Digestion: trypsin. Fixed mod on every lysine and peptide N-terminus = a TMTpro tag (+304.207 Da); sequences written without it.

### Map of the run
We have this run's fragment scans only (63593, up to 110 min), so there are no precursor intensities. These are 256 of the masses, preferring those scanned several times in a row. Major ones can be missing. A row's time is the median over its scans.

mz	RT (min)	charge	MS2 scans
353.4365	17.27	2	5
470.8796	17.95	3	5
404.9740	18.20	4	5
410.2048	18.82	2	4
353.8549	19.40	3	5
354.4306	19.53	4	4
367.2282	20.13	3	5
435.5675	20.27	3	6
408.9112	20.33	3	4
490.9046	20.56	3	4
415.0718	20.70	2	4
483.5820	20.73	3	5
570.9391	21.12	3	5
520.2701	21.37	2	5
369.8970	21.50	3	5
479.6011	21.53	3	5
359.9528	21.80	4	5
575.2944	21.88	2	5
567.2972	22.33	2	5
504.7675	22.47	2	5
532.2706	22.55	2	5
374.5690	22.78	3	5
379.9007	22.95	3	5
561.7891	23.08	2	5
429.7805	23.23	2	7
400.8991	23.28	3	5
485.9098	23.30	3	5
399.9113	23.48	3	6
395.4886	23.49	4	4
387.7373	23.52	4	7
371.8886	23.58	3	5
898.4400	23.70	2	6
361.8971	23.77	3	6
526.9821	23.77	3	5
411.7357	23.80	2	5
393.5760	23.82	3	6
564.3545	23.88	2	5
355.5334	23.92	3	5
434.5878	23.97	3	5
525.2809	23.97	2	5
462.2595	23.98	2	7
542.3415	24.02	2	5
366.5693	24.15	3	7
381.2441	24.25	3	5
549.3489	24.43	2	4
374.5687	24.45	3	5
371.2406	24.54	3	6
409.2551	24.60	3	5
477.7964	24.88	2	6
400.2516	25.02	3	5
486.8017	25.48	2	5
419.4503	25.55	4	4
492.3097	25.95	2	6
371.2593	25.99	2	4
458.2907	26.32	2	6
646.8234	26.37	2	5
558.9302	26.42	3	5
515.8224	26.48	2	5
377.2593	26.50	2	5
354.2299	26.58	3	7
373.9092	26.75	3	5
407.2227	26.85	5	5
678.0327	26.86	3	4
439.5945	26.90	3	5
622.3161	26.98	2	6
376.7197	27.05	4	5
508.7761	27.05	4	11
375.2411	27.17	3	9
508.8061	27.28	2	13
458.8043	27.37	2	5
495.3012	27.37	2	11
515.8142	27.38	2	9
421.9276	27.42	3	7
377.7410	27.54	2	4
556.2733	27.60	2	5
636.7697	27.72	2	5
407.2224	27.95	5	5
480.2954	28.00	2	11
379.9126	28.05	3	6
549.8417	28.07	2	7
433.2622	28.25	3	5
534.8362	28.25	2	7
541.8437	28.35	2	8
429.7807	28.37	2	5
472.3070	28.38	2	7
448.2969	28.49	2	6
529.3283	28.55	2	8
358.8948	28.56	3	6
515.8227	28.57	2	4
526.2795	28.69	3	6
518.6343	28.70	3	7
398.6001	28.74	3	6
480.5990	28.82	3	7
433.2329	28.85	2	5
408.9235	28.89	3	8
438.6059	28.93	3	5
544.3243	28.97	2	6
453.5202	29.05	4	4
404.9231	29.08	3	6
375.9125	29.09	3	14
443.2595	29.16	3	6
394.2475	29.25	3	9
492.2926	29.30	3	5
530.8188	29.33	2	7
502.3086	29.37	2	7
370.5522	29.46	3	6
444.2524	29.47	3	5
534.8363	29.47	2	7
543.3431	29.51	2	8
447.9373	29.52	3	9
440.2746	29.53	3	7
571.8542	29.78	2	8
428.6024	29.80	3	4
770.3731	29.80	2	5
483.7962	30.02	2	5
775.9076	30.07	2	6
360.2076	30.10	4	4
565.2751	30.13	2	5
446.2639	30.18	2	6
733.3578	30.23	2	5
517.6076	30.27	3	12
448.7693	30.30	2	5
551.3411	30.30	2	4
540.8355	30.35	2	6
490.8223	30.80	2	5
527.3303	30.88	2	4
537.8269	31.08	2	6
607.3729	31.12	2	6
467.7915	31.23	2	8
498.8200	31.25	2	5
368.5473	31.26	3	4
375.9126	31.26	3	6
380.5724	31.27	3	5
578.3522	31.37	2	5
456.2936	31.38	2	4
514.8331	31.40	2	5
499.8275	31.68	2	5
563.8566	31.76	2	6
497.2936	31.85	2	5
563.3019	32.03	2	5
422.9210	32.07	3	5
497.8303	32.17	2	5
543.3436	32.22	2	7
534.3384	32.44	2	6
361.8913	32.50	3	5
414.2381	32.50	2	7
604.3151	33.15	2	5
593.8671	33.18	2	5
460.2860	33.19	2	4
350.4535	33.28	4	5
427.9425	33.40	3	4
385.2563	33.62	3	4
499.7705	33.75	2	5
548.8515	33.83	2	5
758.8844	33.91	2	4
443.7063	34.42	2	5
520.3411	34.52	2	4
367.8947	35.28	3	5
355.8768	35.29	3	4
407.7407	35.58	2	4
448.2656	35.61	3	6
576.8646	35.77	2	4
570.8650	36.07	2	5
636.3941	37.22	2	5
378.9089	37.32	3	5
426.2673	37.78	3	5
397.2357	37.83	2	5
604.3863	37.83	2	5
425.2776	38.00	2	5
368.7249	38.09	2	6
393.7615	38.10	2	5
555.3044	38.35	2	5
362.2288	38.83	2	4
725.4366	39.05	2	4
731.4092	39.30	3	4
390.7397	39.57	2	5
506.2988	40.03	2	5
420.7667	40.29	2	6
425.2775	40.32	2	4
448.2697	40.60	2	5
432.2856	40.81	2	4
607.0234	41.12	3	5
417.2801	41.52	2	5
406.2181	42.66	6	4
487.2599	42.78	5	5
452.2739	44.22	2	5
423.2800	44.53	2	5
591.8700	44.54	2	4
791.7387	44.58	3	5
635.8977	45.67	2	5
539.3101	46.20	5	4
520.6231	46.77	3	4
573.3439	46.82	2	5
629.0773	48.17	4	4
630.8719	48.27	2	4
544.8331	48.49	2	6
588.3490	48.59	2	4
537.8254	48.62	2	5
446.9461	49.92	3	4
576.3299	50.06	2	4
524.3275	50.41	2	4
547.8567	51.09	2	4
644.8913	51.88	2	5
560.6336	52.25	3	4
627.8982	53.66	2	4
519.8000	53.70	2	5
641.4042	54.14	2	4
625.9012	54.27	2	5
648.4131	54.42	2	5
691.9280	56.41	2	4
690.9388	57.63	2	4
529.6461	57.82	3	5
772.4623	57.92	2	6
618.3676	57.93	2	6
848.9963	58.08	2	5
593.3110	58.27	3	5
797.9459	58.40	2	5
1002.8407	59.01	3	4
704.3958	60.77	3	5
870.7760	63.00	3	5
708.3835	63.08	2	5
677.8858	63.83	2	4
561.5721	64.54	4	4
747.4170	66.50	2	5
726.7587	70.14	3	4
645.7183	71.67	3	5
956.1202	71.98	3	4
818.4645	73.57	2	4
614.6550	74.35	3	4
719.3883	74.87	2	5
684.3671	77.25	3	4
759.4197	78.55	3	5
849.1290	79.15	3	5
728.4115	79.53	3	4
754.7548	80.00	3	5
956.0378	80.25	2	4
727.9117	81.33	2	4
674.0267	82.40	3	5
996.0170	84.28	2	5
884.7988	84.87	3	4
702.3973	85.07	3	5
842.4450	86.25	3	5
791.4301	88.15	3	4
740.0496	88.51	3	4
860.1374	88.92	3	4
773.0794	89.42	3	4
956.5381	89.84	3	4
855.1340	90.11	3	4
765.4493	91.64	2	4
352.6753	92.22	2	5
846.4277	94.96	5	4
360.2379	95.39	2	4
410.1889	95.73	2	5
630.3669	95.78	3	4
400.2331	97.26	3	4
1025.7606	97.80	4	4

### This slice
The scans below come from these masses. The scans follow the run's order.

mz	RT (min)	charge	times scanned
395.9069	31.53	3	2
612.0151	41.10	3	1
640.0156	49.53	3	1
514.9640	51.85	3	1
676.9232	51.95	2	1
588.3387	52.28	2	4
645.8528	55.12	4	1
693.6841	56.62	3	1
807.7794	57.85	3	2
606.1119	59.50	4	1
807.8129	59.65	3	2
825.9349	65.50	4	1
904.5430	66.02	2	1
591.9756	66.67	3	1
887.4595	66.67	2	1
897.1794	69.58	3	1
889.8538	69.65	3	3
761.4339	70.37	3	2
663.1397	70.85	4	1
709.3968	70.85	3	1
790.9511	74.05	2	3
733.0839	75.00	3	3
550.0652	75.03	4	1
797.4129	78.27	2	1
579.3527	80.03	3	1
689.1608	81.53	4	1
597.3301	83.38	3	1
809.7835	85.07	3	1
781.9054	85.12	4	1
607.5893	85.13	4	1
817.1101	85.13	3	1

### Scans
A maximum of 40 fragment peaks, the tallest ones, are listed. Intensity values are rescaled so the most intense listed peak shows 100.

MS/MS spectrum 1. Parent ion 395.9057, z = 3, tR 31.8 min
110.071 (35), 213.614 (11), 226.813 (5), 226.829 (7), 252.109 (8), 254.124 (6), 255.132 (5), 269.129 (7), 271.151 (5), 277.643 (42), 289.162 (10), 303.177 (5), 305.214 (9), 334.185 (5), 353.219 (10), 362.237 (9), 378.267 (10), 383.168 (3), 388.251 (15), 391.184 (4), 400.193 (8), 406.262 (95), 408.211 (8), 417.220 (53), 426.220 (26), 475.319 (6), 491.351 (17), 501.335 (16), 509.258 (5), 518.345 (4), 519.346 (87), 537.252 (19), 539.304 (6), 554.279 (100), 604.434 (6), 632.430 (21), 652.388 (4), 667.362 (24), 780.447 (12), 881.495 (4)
Peptide call: TLIHNRQ, probability 99%
Ions assigned:
  110.071 immonium H
  252.109 HN internal
  269.129 y4-NH3++
  271.151 NR internal
  277.643 y4++
  303.177 y2+
  305.214 tag ion
  334.185 y5++
  378.267 a1+
  400.193 y3-NH3+
  406.262 b1+
  408.211 HNR internal
  417.220 y3+
  491.351 a2+
  501.335 b2-H2O+
  519.346 b2+
  537.252 y4-NH3+
  554.279 y4+
  604.434 a3+
  632.430 b3+
  667.362 y5+
  780.447 y6+

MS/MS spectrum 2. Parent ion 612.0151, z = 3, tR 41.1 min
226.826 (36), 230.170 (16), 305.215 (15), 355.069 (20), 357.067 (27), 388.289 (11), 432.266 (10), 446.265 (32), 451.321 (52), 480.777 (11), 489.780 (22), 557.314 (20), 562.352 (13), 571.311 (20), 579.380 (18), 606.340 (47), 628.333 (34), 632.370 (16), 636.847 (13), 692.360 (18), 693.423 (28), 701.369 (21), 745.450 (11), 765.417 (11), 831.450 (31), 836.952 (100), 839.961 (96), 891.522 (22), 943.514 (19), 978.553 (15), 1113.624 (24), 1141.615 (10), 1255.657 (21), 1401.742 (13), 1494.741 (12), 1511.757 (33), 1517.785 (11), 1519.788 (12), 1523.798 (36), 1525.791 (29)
Peptide call: RSTIESYNQK, probability 99%
Ions assigned:
  305.215 tag ion
  446.265 b5++
  451.321 y1+
  480.777 b6-H2O++
  489.780 b6++
  562.352 y2-NH3+
  571.311 b7++
  579.380 y2+
  606.340 precursor-NH3+++
  628.333 b8++
  632.370 b3-NH3+
  692.360 b9++
  693.423 y3+
  745.450 b4-NH3+
  891.522 b5+
  943.514 y5+
  978.553 b6+
  1113.624 a7+
  1141.615 b7+
  1255.657 b8+

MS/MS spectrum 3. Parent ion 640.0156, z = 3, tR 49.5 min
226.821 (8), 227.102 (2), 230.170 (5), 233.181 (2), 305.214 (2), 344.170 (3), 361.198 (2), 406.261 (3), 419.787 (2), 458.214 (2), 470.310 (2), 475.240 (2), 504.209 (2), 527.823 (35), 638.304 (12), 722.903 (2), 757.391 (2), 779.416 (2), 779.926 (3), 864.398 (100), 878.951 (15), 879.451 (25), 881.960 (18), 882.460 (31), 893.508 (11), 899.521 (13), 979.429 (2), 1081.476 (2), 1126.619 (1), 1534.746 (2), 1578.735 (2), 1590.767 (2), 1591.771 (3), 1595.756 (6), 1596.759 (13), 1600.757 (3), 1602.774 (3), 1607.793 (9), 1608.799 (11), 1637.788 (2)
Peptide call: TKTDPEYNWR, probability 99%
Ions assigned:
  227.102 PE internal
  305.214 tag ion
  344.170 y2-NH3+
  361.198 y2+
  406.261 b1+
  419.787 b2++
  458.214 y3-NH3+
  470.310 b3++
  475.240 y3+
  504.209 PEYN internal
  527.823 b4++
  638.304 y4+
  779.416 b8++
  864.398 y6+
  979.429 y7+

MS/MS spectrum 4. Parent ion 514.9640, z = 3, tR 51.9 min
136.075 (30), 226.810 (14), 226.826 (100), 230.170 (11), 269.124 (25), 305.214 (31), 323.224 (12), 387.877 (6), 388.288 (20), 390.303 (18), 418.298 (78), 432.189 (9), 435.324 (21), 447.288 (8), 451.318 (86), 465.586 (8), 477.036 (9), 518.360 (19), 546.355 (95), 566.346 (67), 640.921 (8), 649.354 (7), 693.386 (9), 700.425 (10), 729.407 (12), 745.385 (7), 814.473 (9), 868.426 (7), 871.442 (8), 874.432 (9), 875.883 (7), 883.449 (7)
Peptide call: LQPGNYDK, probability 99%
Ions assigned:
  136.075 immonium Y
  269.124 PGN internal
  305.214 tag ion
  390.303 a1+
  418.298 b1+
  432.189 PGNY internal
  451.318 y1+
  518.360 a2+
  546.355 b2+
  566.346 y2+
  700.425 b4+
  729.407 y3+
  814.473 b5+
  883.449 y5-NH3+

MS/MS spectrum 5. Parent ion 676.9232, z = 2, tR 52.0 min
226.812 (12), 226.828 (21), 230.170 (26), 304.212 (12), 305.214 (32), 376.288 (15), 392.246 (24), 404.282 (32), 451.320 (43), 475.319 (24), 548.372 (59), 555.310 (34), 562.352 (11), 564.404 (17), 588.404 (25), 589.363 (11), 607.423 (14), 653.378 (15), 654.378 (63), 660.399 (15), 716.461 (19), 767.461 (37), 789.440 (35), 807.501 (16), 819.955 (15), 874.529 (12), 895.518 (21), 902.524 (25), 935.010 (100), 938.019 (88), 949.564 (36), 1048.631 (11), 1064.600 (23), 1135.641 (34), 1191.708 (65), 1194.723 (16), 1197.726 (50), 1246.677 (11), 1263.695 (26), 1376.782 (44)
Peptide call: VGQALEK, probability 90%; VGQAELK, probability 10%
These differ by one swap of neighbours.
Ions assigned under the best match:
  305.214 tag ion
  376.288 a1+
  404.282 b1+
  451.320 y1+
  562.352 y2-H2O+
  589.363 b3+
  660.399 b4+
  874.529 y5-H2O+
  902.524 b6+
  949.564 y6+

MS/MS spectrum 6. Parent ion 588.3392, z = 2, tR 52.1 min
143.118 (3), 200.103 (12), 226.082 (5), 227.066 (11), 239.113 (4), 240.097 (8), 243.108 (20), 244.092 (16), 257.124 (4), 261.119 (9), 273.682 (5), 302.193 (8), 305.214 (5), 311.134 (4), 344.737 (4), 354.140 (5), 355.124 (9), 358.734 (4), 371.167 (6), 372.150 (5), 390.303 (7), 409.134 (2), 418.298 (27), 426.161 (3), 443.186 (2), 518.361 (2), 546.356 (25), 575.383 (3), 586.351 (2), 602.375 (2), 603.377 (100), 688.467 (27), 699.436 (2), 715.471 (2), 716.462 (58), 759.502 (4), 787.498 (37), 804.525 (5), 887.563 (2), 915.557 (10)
Peptide call: LQGIAQQN, probability 99%
Ions assigned:
  200.103 AQ internal
  243.108 y2-H2O+
  244.092 y2-NH3+
  257.124 QQ internal
  261.119 y2+
  305.214 tag ion
  371.167 y3-H2O+
  372.150 y3-NH3+
  390.303 a1+
  418.298 b1+
  443.186 y4-NH3+
  518.361 a2+
  546.356 b2+
  575.383 a3+
  586.351 b3-NH3+
  603.377 b3+
  688.467 a4+
  699.436 b4-NH3+
  716.462 b4+
  759.502 a5+
  787.498 b5+
  887.563 a6+
  915.557 b6+

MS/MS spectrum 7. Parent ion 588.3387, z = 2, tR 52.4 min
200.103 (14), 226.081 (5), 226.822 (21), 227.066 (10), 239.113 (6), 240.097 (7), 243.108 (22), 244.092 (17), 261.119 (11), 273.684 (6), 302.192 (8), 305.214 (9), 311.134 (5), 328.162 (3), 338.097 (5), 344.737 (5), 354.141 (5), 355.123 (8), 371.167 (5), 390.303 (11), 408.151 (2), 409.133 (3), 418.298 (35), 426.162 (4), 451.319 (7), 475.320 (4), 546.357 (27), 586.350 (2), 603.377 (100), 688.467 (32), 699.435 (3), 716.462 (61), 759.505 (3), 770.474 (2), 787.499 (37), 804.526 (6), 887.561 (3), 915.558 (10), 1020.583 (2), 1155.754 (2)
The same precursor as scan 6 and at about the same time. The peaks in common include that scan's b1+, b2+, b3+, b4+, b5+, b6+ and y2+.
Peptide call: LQGIAQQN, probability 99%
Ions assigned:
  200.103 AQ internal
  243.108 y2-H2O+
  244.092 y2-NH3+
  261.119 y2+
  305.214 tag ion
  328.162 AQQ internal
  371.167 y3-H2O+
  390.303 a1+
  418.298 b1+
  546.357 b2+
  586.350 b3-NH3+
  603.377 b3+
  688.467 a4+
  699.435 b4-NH3+
  716.462 b4+
  759.505 a5+
  770.474 b5-NH3+
  787.499 b5+
  887.561 a6+
  915.558 b6+

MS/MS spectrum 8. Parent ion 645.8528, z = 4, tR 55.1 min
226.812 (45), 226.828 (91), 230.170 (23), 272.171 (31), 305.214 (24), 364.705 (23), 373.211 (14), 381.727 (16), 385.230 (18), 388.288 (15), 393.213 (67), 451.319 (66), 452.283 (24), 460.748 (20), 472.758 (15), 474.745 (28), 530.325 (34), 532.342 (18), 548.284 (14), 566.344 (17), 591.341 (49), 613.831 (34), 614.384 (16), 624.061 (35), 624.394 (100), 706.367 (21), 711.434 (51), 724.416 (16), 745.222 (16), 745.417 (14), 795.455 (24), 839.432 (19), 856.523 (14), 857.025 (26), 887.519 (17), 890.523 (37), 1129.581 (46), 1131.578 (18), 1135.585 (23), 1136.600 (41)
Peptide call: GPASQQAIAPTNM[Oxidation]VVATGDK, probability 90%
Ions assigned:
  305.214 tag ion
  451.319 y1+
  530.325 b3+
  566.344 y2+
  724.416 y4+
  745.417 b5+
  795.455 y5+

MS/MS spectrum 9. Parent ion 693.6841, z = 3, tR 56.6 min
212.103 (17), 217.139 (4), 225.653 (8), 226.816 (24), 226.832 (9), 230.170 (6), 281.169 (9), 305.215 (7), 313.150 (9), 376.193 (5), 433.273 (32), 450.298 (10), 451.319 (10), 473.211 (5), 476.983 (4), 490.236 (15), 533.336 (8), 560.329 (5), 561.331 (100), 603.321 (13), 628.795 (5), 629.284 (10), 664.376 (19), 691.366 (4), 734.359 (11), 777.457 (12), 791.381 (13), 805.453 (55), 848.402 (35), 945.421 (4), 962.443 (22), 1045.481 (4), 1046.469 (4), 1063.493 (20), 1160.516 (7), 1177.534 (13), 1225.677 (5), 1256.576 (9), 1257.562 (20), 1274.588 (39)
Peptide call: QQMLPNTNGGMLNSNR, probability 99%
Ions assigned:
  212.103 PN internal
  305.215 tag ion
  313.150 PNT internal
  376.193 y3+
  433.273 b1+
  473.211 y4-NH3+
  490.236 y4+
  533.336 a2+
  561.331 b2+
  603.321 y5+
  628.795 y12-H2O++
  629.284 y12-NH3++
  664.376 a3+
  734.359 y6+
  777.457 a4+
  791.381 y7+
  805.453 b4+
  848.402 y8+
  945.421 y9-NH3+
  962.443 y9+
  1045.481 y10-H2O+
  1046.469 y10-NH3+
  1063.493 y10+
  1160.516 y11-NH3+
  1177.534 y11+
  1256.576 y12-H2O+
  1257.562 y12-NH3+
  1274.588 y12+

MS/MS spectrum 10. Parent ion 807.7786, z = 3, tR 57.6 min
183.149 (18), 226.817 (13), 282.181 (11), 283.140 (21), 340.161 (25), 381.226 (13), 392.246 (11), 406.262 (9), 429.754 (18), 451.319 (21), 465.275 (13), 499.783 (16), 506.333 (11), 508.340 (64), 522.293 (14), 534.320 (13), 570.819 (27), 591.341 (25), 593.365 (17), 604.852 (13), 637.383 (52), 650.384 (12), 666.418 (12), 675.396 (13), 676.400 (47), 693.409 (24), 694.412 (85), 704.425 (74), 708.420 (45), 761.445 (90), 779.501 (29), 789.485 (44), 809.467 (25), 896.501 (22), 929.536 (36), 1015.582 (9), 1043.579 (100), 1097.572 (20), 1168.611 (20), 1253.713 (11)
Peptide call: TQGLGPANPIASNSTAEGK, probability 99%
Ions assigned:
  282.181 PIA internal
  283.140 PAN internal
  340.161 GPAN internal
  406.262 b1+
  451.319 y1+
  508.340 y2+
  534.320 b2+
  591.341 b3+
  637.383 y3+
  704.425 b4+
  708.420 y4+
  761.445 b5+
  809.467 y5+
  896.501 y6+
  929.536 b7+
  1015.582 a8+
  1043.579 b8+
  1097.572 y8+
  1168.611 y9+
  1253.713 b10+

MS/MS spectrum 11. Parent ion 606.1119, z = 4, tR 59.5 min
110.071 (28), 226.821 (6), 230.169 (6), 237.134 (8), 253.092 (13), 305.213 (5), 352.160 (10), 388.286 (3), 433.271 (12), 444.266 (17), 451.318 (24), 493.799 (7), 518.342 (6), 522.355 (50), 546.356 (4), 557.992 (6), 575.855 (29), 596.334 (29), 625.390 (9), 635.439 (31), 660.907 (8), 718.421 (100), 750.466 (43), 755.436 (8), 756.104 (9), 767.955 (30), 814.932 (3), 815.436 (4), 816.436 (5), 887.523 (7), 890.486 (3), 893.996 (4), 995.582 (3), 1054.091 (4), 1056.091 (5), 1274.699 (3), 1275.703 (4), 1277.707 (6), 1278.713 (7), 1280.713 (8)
Peptide call: QLGKDVADVHDIAK, probability 99%
Ions assigned:
  110.071 immonium H
  237.134 VH internal
  253.092 HD internal
  305.213 tag ion
  352.160 DVH internal
  433.271 b1+
  444.266 y5++
  451.318 y1+
  493.799 y6++
  518.342 b4++
  522.355 y2+
  546.356 b2+
  557.992 b10+++
  575.855 b5++
  596.334 b11+++
  625.390 b6++
  635.439 y3+
  660.907 b7++
  718.421 b8++
  750.466 y4+
  767.955 b9++
  887.523 y5+
  893.996 b11++

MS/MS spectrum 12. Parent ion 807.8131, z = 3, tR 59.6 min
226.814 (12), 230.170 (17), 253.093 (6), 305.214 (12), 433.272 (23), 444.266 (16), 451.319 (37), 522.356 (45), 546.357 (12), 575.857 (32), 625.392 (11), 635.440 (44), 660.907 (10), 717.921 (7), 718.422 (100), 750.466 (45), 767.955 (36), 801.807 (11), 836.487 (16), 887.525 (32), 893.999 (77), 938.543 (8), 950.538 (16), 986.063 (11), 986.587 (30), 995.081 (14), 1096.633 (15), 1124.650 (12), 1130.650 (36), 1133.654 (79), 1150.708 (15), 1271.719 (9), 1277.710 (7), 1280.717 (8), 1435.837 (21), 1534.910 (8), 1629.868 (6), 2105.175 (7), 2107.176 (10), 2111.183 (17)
Same neutral mass as scan 11, at another charge and at about the same time. Recurring here: scan 11's b9++, b11++, y1+, y2+, y3+, y4+, y5+ and y5++.
Peptide call: QLGKDVADVHDIAK, probability 99%
Ions assigned:
  253.093 HD internal
  305.214 tag ion
  433.272 b1+
  444.266 y5++
  451.319 y1+
  522.356 y2+
  546.357 b2+
  575.857 b5++
  625.392 b6++
  635.440 y3+
  660.907 b7++
  718.422 b8++
  750.466 y4+
  767.955 b9++
  801.807 precursor-H2O+++
  836.487 b10++
  887.525 y5+
  893.999 b11++
  938.543 y12++
  950.538 b12++
  986.063 b13++
  986.587 y6+
  995.081 y13++
  1150.708 b5+
  1271.719 y9+
  1435.837 b8+
  1534.910 b9+

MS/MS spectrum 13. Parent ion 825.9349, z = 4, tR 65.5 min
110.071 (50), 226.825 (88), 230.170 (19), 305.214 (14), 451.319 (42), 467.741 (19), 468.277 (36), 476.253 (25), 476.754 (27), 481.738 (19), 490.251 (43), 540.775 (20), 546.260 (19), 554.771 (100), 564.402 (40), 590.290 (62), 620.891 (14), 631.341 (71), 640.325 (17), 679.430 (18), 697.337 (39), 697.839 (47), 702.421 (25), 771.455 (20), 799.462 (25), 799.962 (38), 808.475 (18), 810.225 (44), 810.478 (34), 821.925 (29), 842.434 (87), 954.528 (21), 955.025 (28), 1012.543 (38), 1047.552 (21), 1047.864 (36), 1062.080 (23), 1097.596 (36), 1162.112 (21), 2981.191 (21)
Peptide call: YYPNHEAVDFYGHYKEDIK, probability 99%
Ions assigned:
  110.071 immonium H
  305.214 tag ion
  451.319 y1+
  468.277 b1+
  481.738 b5-NH3++
  490.251 b5++
  546.260 b6-NH3++
  554.771 b6++
  564.402 y2+
  590.290 b7++
  620.891 y5++
  631.341 b2+
  679.430 y3+
  697.337 b9++
  697.839 b9++ isotope
  702.421 y6++
  799.462 y8++
  799.962 y8++ isotope
  808.475 y4+
  842.434 b4+
  954.528 y10++
  955.025 y10++ isotope

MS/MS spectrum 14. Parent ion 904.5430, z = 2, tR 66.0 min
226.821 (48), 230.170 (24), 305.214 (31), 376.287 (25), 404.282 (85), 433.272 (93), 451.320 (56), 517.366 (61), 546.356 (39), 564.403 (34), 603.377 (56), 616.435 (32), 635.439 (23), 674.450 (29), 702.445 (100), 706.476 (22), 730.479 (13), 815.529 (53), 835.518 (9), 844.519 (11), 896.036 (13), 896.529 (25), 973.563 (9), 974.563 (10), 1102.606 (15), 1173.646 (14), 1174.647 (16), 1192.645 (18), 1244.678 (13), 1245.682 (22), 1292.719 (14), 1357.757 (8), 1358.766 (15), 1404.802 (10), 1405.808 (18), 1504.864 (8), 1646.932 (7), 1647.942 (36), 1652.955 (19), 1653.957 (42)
Peptide call: VLVNNEEAALK, probability 99%
Ions assigned:
  305.214 tag ion
  376.287 a1+
  404.282 b1+
  451.320 y1+
  517.366 b2+
  564.403 y2+
  616.435 b3+
  635.439 y3+
  706.476 y4+
  730.479 b4+
  835.518 y5+
  844.519 b5+
  973.563 b6+
  974.563 b6+ isotope
  1102.606 b7+
  1173.646 b8+
  1174.647 y8-H2O+
  1192.645 y8+
  1244.678 b9+
  1357.757 b10+
  1404.802 y10+

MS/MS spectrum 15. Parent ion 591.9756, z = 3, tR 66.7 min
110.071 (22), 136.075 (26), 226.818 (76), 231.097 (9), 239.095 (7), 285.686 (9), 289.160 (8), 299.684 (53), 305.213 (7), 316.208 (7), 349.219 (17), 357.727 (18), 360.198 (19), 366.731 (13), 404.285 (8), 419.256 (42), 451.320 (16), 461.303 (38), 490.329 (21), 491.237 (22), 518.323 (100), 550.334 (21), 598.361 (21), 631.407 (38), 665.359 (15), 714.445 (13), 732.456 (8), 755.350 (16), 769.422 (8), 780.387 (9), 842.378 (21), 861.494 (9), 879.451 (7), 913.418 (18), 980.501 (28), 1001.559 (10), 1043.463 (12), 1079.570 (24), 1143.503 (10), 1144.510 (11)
Peptide call: NVITEASYTMAGGR, probability 99%
Ions assigned:
  136.075 immonium Y
  231.097 TE internal
  289.160 y3+
  305.213 tag ion
  360.198 y4+
  419.256 b1+
  490.329 a2+
  491.237 y5+
  518.323 b2+
  631.407 b3+
  714.445 b4-H2O+
  732.456 b4+
  755.350 y7+
  842.378 y8+
  861.494 b5+
  913.418 y9+
  1001.559 b7-H2O+
  1143.503 y11+
  1144.510 y11+ isotope

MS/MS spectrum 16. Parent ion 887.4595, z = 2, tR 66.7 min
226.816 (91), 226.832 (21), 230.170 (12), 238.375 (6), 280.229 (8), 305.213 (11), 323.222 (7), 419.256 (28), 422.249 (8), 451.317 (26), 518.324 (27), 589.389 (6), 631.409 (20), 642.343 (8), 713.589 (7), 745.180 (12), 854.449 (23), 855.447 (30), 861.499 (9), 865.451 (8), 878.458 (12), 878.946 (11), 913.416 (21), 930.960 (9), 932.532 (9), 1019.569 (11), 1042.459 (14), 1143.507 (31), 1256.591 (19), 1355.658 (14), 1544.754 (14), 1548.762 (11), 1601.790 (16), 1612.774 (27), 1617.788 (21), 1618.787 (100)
Same neutral mass as scan 15, in a different charge state and at about the same time. Recurring here: that scan's b1+, b2+, b3+, b5+, y9+ and y11+.
Peptide call: NVITEASYTMAGGR, probability 99%
Ions assigned:
  305.213 tag ion
  419.256 b1+
  518.324 b2+
  631.409 b3+
  861.499 b5+
  878.458 precursor-H2O++
  878.946 precursor-NH3++
  913.416 y9+
  932.532 b6+
  1019.569 b7+
  1042.459 y10+
  1143.507 y11+
  1256.591 y12+
  1355.658 y13+

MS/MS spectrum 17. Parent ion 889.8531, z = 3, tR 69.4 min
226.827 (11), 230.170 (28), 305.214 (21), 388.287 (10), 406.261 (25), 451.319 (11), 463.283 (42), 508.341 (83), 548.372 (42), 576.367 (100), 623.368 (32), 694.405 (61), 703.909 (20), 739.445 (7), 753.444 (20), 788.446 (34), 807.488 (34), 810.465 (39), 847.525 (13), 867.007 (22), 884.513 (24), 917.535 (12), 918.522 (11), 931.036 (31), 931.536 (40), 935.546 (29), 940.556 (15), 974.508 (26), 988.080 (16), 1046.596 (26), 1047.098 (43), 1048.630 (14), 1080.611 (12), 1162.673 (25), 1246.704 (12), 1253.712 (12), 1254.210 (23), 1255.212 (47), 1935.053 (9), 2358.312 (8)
Peptide call: TGIPDADKVNIQIADGK, probability 99%
Ions assigned:
  305.214 tag ion
  406.261 b1+
  451.319 y1+
  463.283 b2+
  508.341 y2+
  548.372 a3+
  576.367 b3+
  623.368 y3+
  694.405 y4+
  703.909 b8++
  753.444 b9++
  788.446 b5+
  807.488 y5+
  810.465 b10++
  847.525 y10++
  867.007 b11++
  917.535 y6-H2O+
  918.522 y6-NH3+
  931.036 b12++
  931.536 b12++ isotope
  935.546 y6+
  940.556 y12++
  974.508 b7+
  1046.596 y14++
  1047.098 y14++ isotope
  1048.630 y7+
  1080.611 b15++
  1162.673 y8+

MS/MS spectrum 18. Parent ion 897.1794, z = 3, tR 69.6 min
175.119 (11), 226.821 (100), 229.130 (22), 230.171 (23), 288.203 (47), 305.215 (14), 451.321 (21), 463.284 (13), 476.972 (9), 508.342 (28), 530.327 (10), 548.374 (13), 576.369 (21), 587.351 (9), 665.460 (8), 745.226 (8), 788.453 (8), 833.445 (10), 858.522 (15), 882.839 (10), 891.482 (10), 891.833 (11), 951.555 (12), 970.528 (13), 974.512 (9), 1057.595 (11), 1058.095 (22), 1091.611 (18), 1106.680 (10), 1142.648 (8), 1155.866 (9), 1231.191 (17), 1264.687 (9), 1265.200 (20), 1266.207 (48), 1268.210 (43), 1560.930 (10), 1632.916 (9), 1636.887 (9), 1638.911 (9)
Peptide call: TGIPDADKVNIQIADGK + a sodium ion in place of a proton (+21.982 Da) (site open), probability 40%
Ions assigned:
  305.215 tag ion
  451.321 y1+
  463.284 b2+
  508.342 y2+
  548.374 a3+
  576.369 b3+
  788.453 b5+
  858.522 y10++
  951.555 y12++
  974.512 b7+
  1057.595 y14++
  1058.095 y14++ isotope
  1091.611 b15++
  1142.648 y16++

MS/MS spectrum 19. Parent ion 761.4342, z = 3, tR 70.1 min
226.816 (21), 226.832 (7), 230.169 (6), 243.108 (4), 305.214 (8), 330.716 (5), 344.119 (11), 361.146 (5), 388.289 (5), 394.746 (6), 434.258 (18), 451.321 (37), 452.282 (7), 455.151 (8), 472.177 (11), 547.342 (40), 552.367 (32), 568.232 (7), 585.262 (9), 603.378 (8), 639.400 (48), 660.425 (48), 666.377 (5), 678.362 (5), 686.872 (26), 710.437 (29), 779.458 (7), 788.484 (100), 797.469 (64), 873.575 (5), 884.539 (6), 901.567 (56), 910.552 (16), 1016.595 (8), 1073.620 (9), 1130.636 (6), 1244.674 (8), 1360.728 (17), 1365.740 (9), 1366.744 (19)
Peptide call: EILQIN[Deamidated]GGNQLSASTK, probability 99%
Ions assigned:
  243.108 NQ internal
  305.214 tag ion
  344.119 N[Deamidated]GGN internal
  434.258 b1+
  451.321 y1+
  547.342 b2+
  552.367 y2+
  639.400 y3+
  660.425 b3+
  710.437 y4+
  779.458 y5-H2O+
  788.484 b4+
  797.469 y5+
  873.575 a5+
  884.539 b5-NH3+
  901.567 b5+
  910.552 y6+
  1016.595 b6+
  1073.620 b7+
  1130.636 b8+
  1244.674 b9+

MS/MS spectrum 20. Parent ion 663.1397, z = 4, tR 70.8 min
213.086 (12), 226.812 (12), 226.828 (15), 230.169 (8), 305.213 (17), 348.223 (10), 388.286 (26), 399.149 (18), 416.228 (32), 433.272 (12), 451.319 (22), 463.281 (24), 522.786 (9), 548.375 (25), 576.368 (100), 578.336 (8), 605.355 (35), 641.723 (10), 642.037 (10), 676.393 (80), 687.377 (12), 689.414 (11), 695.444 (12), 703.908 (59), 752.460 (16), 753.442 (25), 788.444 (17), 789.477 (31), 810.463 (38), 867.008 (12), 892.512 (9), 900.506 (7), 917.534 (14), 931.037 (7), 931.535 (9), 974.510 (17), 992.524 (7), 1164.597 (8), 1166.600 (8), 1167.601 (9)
Compared with scan 17, the neutral mass is about 18.01 Da lighter. Recurring here: scan 17's b5+, b7+, b8++, b9++, b10++, b11++, b12++ and y1+. Shifted by that mass: scan 17's y3+ to 605.355, y4+ to 676.393, y5+ to 789.477, y6+ to 917.534.
Peptide call: TGIPDADKVNIQIAD[Dehydrated]GK, probability 90%
Ions assigned:
  213.086 PD internal
  305.213 tag ion
  399.149 PDAD internal
  451.319 y1+
  463.281 b2+
  548.375 a3+
  576.368 b3+
  605.355 y3+
  676.393 y4+
  703.908 b8++
  753.442 b9++
  788.444 b5+
  789.477 y5+
  810.463 b10++
  867.008 b11++
  900.506 y6-NH3+
  917.534 y6+
  931.037 b12++
  931.535 b12++ isotope
  974.510 b7+

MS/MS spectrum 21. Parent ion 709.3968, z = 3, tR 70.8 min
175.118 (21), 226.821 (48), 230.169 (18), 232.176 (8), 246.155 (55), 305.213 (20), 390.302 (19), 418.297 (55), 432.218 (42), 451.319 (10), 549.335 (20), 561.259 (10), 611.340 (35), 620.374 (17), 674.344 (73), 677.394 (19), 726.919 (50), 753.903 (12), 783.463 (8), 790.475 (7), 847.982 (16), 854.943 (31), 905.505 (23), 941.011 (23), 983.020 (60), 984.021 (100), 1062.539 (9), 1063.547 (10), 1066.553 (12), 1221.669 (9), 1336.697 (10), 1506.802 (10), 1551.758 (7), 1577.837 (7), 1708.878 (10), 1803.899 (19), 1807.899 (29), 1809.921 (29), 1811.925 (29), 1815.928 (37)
Peptide call: IMAGIDKDIEGEAR, probability 99%
Ions assigned:
  175.118 y1+
  246.155 y2+
  305.213 tag ion
  390.302 a1+
  418.297 b1+
  432.218 y4+
  549.335 b2+
  561.259 y5+
  611.340 y8++
  620.374 b3+
  674.344 y6+
  677.394 b4+
  726.919 b8++
  753.903 y11++
  783.463 b9++
  790.475 b5+
  847.982 b10++
  854.943 y13++
  905.505 b6+
  941.011 b12++
  1221.669 y8+
  1336.697 y9+
  1506.802 y11+
  1577.837 y12+
  1708.878 y13+

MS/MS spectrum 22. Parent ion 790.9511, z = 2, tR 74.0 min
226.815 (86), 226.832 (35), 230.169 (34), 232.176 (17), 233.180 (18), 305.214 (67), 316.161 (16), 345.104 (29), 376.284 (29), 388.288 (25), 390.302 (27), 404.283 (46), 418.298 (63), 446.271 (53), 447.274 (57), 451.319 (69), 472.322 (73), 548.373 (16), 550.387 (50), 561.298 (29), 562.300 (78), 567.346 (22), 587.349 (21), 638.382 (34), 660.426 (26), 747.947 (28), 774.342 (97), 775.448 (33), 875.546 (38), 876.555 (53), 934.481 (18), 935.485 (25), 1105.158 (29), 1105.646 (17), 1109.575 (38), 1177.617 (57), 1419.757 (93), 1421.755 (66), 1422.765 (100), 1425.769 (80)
Peptide call: VYALNEDLIAR, probability 99%
Ions assigned:
  305.214 tag ion
  376.284 a1+
  404.283 b1+
  472.322 y4+
  567.346 b2+
  587.349 y5+
  638.382 b3+
  1109.575 b7+
  1177.617 y10+

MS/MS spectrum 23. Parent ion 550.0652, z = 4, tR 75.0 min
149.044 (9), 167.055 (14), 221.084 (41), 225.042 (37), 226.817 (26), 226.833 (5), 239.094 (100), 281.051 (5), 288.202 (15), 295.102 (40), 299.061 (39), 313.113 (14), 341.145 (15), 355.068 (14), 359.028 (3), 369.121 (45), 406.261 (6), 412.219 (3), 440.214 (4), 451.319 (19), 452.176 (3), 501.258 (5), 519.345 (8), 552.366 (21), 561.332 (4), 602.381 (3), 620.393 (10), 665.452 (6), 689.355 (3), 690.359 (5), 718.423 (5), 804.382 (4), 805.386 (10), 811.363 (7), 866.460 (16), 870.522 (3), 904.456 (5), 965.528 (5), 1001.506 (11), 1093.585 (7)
Peptide call: TITMDVQPQDVITK, probability 99%
Ions assigned:
  406.261 b1+
  451.319 y1+
  519.345 b2+
  552.366 y2+
  602.381 b3-H2O+
  620.393 b3+
  665.452 y3+
  866.460 b5+
  965.528 b6+
  1093.585 b7+

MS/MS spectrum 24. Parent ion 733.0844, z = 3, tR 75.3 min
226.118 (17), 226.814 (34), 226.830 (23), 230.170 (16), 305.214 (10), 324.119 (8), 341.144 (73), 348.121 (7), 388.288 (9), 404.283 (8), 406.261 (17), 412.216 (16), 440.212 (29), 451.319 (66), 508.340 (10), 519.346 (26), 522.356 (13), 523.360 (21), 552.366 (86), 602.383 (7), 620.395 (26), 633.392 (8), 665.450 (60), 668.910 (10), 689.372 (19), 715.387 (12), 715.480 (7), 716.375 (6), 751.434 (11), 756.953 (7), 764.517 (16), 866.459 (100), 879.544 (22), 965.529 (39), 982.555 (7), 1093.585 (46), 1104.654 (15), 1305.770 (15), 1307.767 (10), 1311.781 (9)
Same neutral mass as scan 23, in a different charge state and at about the same time. The peaks in common include scan 23's b2+, b3+, b5+, b6+, b7+, y1+, y2+ and y3+.
Peptide call: TITMDVQPQDVITK, probability 99%
Ions assigned:
  226.118 QP internal
  305.214 tag ion
  341.144 PQD internal
  348.121 TMD internal
  406.261 b1+
  440.212 DVQP internal
  451.319 y1+
  519.346 b2+
  552.366 y2+
  602.383 b3-H2O+
  620.395 b3+
  665.450 y3+
  751.434 b4+
  764.517 y4+
  866.459 b5+
  879.544 y5+
  965.529 b6+
  1093.585 b7+
  1104.654 y7+

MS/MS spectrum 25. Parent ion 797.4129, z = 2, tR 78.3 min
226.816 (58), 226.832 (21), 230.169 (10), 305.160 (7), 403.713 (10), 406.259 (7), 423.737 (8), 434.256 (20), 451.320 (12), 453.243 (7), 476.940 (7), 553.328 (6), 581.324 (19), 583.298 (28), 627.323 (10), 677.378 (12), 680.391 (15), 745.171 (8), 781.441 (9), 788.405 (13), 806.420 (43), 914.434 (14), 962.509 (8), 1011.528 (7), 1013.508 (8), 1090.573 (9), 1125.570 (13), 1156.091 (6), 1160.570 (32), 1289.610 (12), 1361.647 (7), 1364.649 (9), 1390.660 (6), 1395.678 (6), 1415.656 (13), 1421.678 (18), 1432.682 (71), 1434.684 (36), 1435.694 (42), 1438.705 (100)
Peptide call: EFVTTENFFR, probability 99%
Ions assigned:
  305.160 y2-NH3+
  406.259 a1+
  434.256 b1+
  553.328 a2+
  581.324 b2+
  583.298 y4+
  680.391 b3+
  781.441 b4+
  788.405 precursor-H2O++
  914.434 y7+
  1011.528 b6+
  1013.508 y8+
  1125.570 b7+
  1160.570 y9+

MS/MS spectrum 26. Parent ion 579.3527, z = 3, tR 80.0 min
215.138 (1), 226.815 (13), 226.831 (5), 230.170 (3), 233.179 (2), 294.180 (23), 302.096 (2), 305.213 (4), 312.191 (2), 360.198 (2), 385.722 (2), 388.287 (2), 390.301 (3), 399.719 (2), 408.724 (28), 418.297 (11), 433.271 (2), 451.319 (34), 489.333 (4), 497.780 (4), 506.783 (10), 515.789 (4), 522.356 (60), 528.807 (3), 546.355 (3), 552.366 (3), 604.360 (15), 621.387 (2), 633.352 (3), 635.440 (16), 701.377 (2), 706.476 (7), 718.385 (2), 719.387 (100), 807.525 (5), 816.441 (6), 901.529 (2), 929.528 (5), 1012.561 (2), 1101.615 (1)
Peptide call: IADDPLTAIAK, probability 99%
Ions assigned:
  215.138 LT internal
  294.180 PLT-H2O internal
  302.096 ADD internal
  305.213 tag ion
  312.191 PLT internal
  390.301 a1+
  418.297 b1+
  451.319 y1+
  489.333 b2+
  522.356 y2+
  604.360 b3+
  635.440 y3+
  701.377 b4-H2O+
  706.476 y4+
  719.387 b4+
  807.525 y5+
  816.441 b5+
  901.529 a6+
  929.528 b6+
  1012.561 b7-H2O+
  1101.615 b8+

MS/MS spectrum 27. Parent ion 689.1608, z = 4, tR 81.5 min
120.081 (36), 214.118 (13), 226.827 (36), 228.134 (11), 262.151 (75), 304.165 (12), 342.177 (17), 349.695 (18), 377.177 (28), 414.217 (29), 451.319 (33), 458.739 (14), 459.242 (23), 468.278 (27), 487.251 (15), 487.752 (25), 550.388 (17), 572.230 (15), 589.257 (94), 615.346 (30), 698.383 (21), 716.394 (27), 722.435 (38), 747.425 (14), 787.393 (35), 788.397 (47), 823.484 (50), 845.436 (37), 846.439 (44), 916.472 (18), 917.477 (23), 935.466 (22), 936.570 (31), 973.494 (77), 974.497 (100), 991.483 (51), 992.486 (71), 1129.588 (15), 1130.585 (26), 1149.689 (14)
Peptide call: IDDLKGQDIIALDVQGK, probability 60%
Ions assigned:
  451.319 y1+
  747.425 b8++
Further peaks fit a co-eluting peptide: YFTEAGVGFVVPDDSR [z=3] - y2+ 262.151, y3+ 377.177, y5+ 589.257, b2+ 615.346, b3+ 716.394, y7+ 787.393, b4+ 845.436, b5+ 916.472, b6+ 973.494, y9+ 991.483, b8+ 1129.588

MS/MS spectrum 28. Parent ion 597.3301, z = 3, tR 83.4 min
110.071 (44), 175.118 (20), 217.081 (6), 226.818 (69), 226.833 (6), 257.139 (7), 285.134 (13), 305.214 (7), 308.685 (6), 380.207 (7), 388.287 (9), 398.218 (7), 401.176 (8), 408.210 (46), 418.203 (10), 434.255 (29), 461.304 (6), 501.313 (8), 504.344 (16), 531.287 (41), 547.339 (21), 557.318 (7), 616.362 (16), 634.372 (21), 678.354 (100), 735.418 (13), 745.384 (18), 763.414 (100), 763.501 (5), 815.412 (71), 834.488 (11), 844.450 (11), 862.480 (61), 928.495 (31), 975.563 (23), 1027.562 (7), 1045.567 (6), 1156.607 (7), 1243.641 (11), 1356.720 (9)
Peptide call: EISEVIHFINER, probability 99%
Ions assigned:
  110.071 immonium H
  175.118 y1+
  217.081 SE internal
  257.139 y4-H2O++
  285.134 HF internal
  305.214 tag ion
  398.218 IHF internal
  401.176 y3-NH3+
  408.210 y6++
  418.203 y3+
  434.255 b1+
  531.287 y4+
  547.339 b2+
  616.362 b3-H2O+
  634.372 b3+
  678.354 y5+
  735.418 a4+
  763.414 b4+
  815.412 y6+
  834.488 a5+
  862.480 b5+
  928.495 y7+
  975.563 b6+
  1027.562 y8+
  1156.607 y9+
  1243.641 y10+
  1356.720 y11+

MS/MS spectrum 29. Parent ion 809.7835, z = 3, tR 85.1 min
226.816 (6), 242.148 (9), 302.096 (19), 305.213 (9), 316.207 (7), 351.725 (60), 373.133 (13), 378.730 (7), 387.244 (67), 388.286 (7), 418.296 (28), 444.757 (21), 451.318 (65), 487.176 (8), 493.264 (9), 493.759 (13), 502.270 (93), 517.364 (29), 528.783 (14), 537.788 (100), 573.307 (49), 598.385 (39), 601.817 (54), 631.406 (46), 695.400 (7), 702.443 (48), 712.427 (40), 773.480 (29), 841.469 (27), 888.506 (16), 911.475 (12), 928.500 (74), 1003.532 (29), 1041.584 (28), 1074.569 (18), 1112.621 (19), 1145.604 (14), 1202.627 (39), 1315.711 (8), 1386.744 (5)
Peptide call: IVNAADDAAGLAISENFK, probability 99%
Ions assigned:
  242.148 AGL internal
  302.096 ADD internal
  305.213 tag ion
  373.133 AADD internal
  418.296 b1+
  451.318 y1+
  517.364 b2+
  598.385 y2+
  631.406 b3+
  695.400 y3-NH3+
  702.443 b4+
  712.427 y3+
  773.480 b5+
  841.469 y4+
  888.506 b6+
  911.475 y5-NH3+
  928.500 y5+
  1003.532 b7+
  1041.584 y6+
  1074.569 b8+
  1112.621 y7+
  1145.604 b9+
  1202.627 b10+
  1315.711 b11+
  1386.744 b12+

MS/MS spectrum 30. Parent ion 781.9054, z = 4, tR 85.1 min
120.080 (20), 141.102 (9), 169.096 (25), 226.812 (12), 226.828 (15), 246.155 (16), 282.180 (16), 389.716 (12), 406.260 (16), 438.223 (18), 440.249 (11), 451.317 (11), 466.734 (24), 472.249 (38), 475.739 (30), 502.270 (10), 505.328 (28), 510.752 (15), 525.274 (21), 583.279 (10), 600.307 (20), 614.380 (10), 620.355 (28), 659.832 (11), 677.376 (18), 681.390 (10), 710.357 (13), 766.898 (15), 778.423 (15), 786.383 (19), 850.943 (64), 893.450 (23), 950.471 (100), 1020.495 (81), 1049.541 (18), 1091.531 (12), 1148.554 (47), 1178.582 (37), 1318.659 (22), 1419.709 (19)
Peptide call: TVDGTDGVEFVPALTGLGAPHWQPEAR, probability 99%
Ions assigned:
  120.080 immonium F
  141.102 PA-CO internal
  169.096 PA internal
  246.155 y2+
  282.180 PAL internal
  406.260 b1+
  440.249 PALTG internal
  472.249 y4+
  505.328 b2+
  510.752 y8++
  583.279 y5-NH3+
  600.307 y5+
  620.355 b3+
  659.832 y12++
  677.376 b4+
  710.357 y13++
  766.898 y14++
  778.423 b5+
  786.383 y6+
  850.943 y16++
  893.450 b6+
  950.471 b7+
  1020.495 y8+
  1049.541 b8+
  1091.531 y9+
  1148.554 y10+
  1178.582 b9+
  1318.659 y12+
  1419.709 y13+

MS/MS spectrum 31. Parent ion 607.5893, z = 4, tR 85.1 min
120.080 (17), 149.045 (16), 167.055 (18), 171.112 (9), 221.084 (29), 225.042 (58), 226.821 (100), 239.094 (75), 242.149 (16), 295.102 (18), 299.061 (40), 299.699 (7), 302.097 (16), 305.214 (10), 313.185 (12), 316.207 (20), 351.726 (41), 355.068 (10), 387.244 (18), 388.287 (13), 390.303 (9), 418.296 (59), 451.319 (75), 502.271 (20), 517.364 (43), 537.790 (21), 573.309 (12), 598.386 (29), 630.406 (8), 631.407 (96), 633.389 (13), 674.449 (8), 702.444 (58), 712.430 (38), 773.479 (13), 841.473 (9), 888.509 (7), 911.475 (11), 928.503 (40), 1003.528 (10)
Same neutral mass as scan 29, at another charge and at about the same time. Shared peaks include scan 29's b5+, b6+, b7+, y1+, y2+, y3+, y4+ and y5+.
Peptide call: IVNAADDAAGLAISENFK, probability 99%
Ions assigned:
  120.080 immonium F
  171.112 GL internal
  242.149 AGL internal
  299.699 y2++
  302.097 ADD internal
  305.214 tag ion
  313.185 AAGL internal
  390.303 a1+
  418.296 b1+
  451.319 y1+
  517.364 b2+
  598.386 y2+
  631.407 b3+
  674.449 a4+
  702.444 b4+
  712.430 y3+
  773.479 b5+
  841.473 y4+
  888.509 b6+
  911.475 y5-NH3+
  928.503 y5+
  1003.528 b7+

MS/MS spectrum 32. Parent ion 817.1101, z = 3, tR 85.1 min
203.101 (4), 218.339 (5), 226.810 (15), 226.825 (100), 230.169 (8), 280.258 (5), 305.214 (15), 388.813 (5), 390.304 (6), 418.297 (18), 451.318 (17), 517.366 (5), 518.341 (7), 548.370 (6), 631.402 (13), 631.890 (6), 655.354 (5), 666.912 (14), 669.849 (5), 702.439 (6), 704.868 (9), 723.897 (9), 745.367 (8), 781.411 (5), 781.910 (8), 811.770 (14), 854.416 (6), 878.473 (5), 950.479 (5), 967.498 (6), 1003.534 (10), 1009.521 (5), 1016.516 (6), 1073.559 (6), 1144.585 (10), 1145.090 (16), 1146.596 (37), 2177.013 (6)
Peptide call: IVNAADDAAGLAISENFK, carrying a sodium ion in place of a proton (+21.982 Da) at an undetermined site, probability 40%
Ions assigned:
  305.214 tag ion
  390.304 a1+
  418.297 b1+
  451.318 y1+
  517.366 b2+
  631.402 b3+
  702.439 b4+
  723.897 y11++
  781.411 y12++
  781.910 y12++ isotope
  950.479 y5+
  1003.534 b7+
  1016.516 y17++

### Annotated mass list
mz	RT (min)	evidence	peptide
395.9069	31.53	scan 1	TLIHNRQ
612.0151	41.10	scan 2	RSTIESYNQK
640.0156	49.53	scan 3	TKTDPEYNWR
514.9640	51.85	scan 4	LQPGNYDK
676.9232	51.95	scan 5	VGQALEK
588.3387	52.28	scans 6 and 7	LQGIAQQN
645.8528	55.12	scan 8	GPASQQAIAPTNM[Oxidation]VVATGDK
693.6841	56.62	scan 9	QQMLPNTNGGMLNSNR
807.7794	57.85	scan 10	TQGLGPANPIASNSTAEGK
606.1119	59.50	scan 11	QLGKDVADVHDIAK
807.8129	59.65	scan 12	QLGKDVADVHDIAK
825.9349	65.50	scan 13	YYPNHEAVDFYGHYKEDIK
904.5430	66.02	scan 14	VLVNNEEAALK
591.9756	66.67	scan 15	NVITEASYTMAGGR
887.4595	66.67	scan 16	NVITEASYTMAGGR
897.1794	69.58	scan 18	TGIPDADKVNIQIADGK with a sodium ion in place of a proton (+21.982 Da) (unlocalised) (only a guess)
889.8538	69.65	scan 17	TGIPDADKVNIQIADGK
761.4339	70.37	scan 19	EILQIN[Deamidated]GGNQLSASTK
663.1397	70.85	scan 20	TGIPDADKVNIQIAD[Dehydrated]GK
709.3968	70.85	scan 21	IMAGIDKDIEGEAR
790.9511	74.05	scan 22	VYALNEDLIAR
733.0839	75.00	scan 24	TITMDVQPQDVITK
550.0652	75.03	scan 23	TITMDVQPQDVITK
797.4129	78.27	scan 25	EFVTTENFFR
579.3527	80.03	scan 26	IADDPLTAIAK
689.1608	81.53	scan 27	IDDLKGQDIIALDVQGK (uncertain)
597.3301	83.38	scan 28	EISEVIHFINER
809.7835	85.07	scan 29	IVNAADDAAGLAISENFK
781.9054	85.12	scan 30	TVDGTDGVEFVPALTGLGAPHWQPEAR
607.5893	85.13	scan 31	IVNAADDAAGLAISENFK
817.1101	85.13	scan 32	IVNAADDAAGLAISENFK, carrying a sodium ion in place of a proton (+21.982 Da) at an undetermined site (only a guess)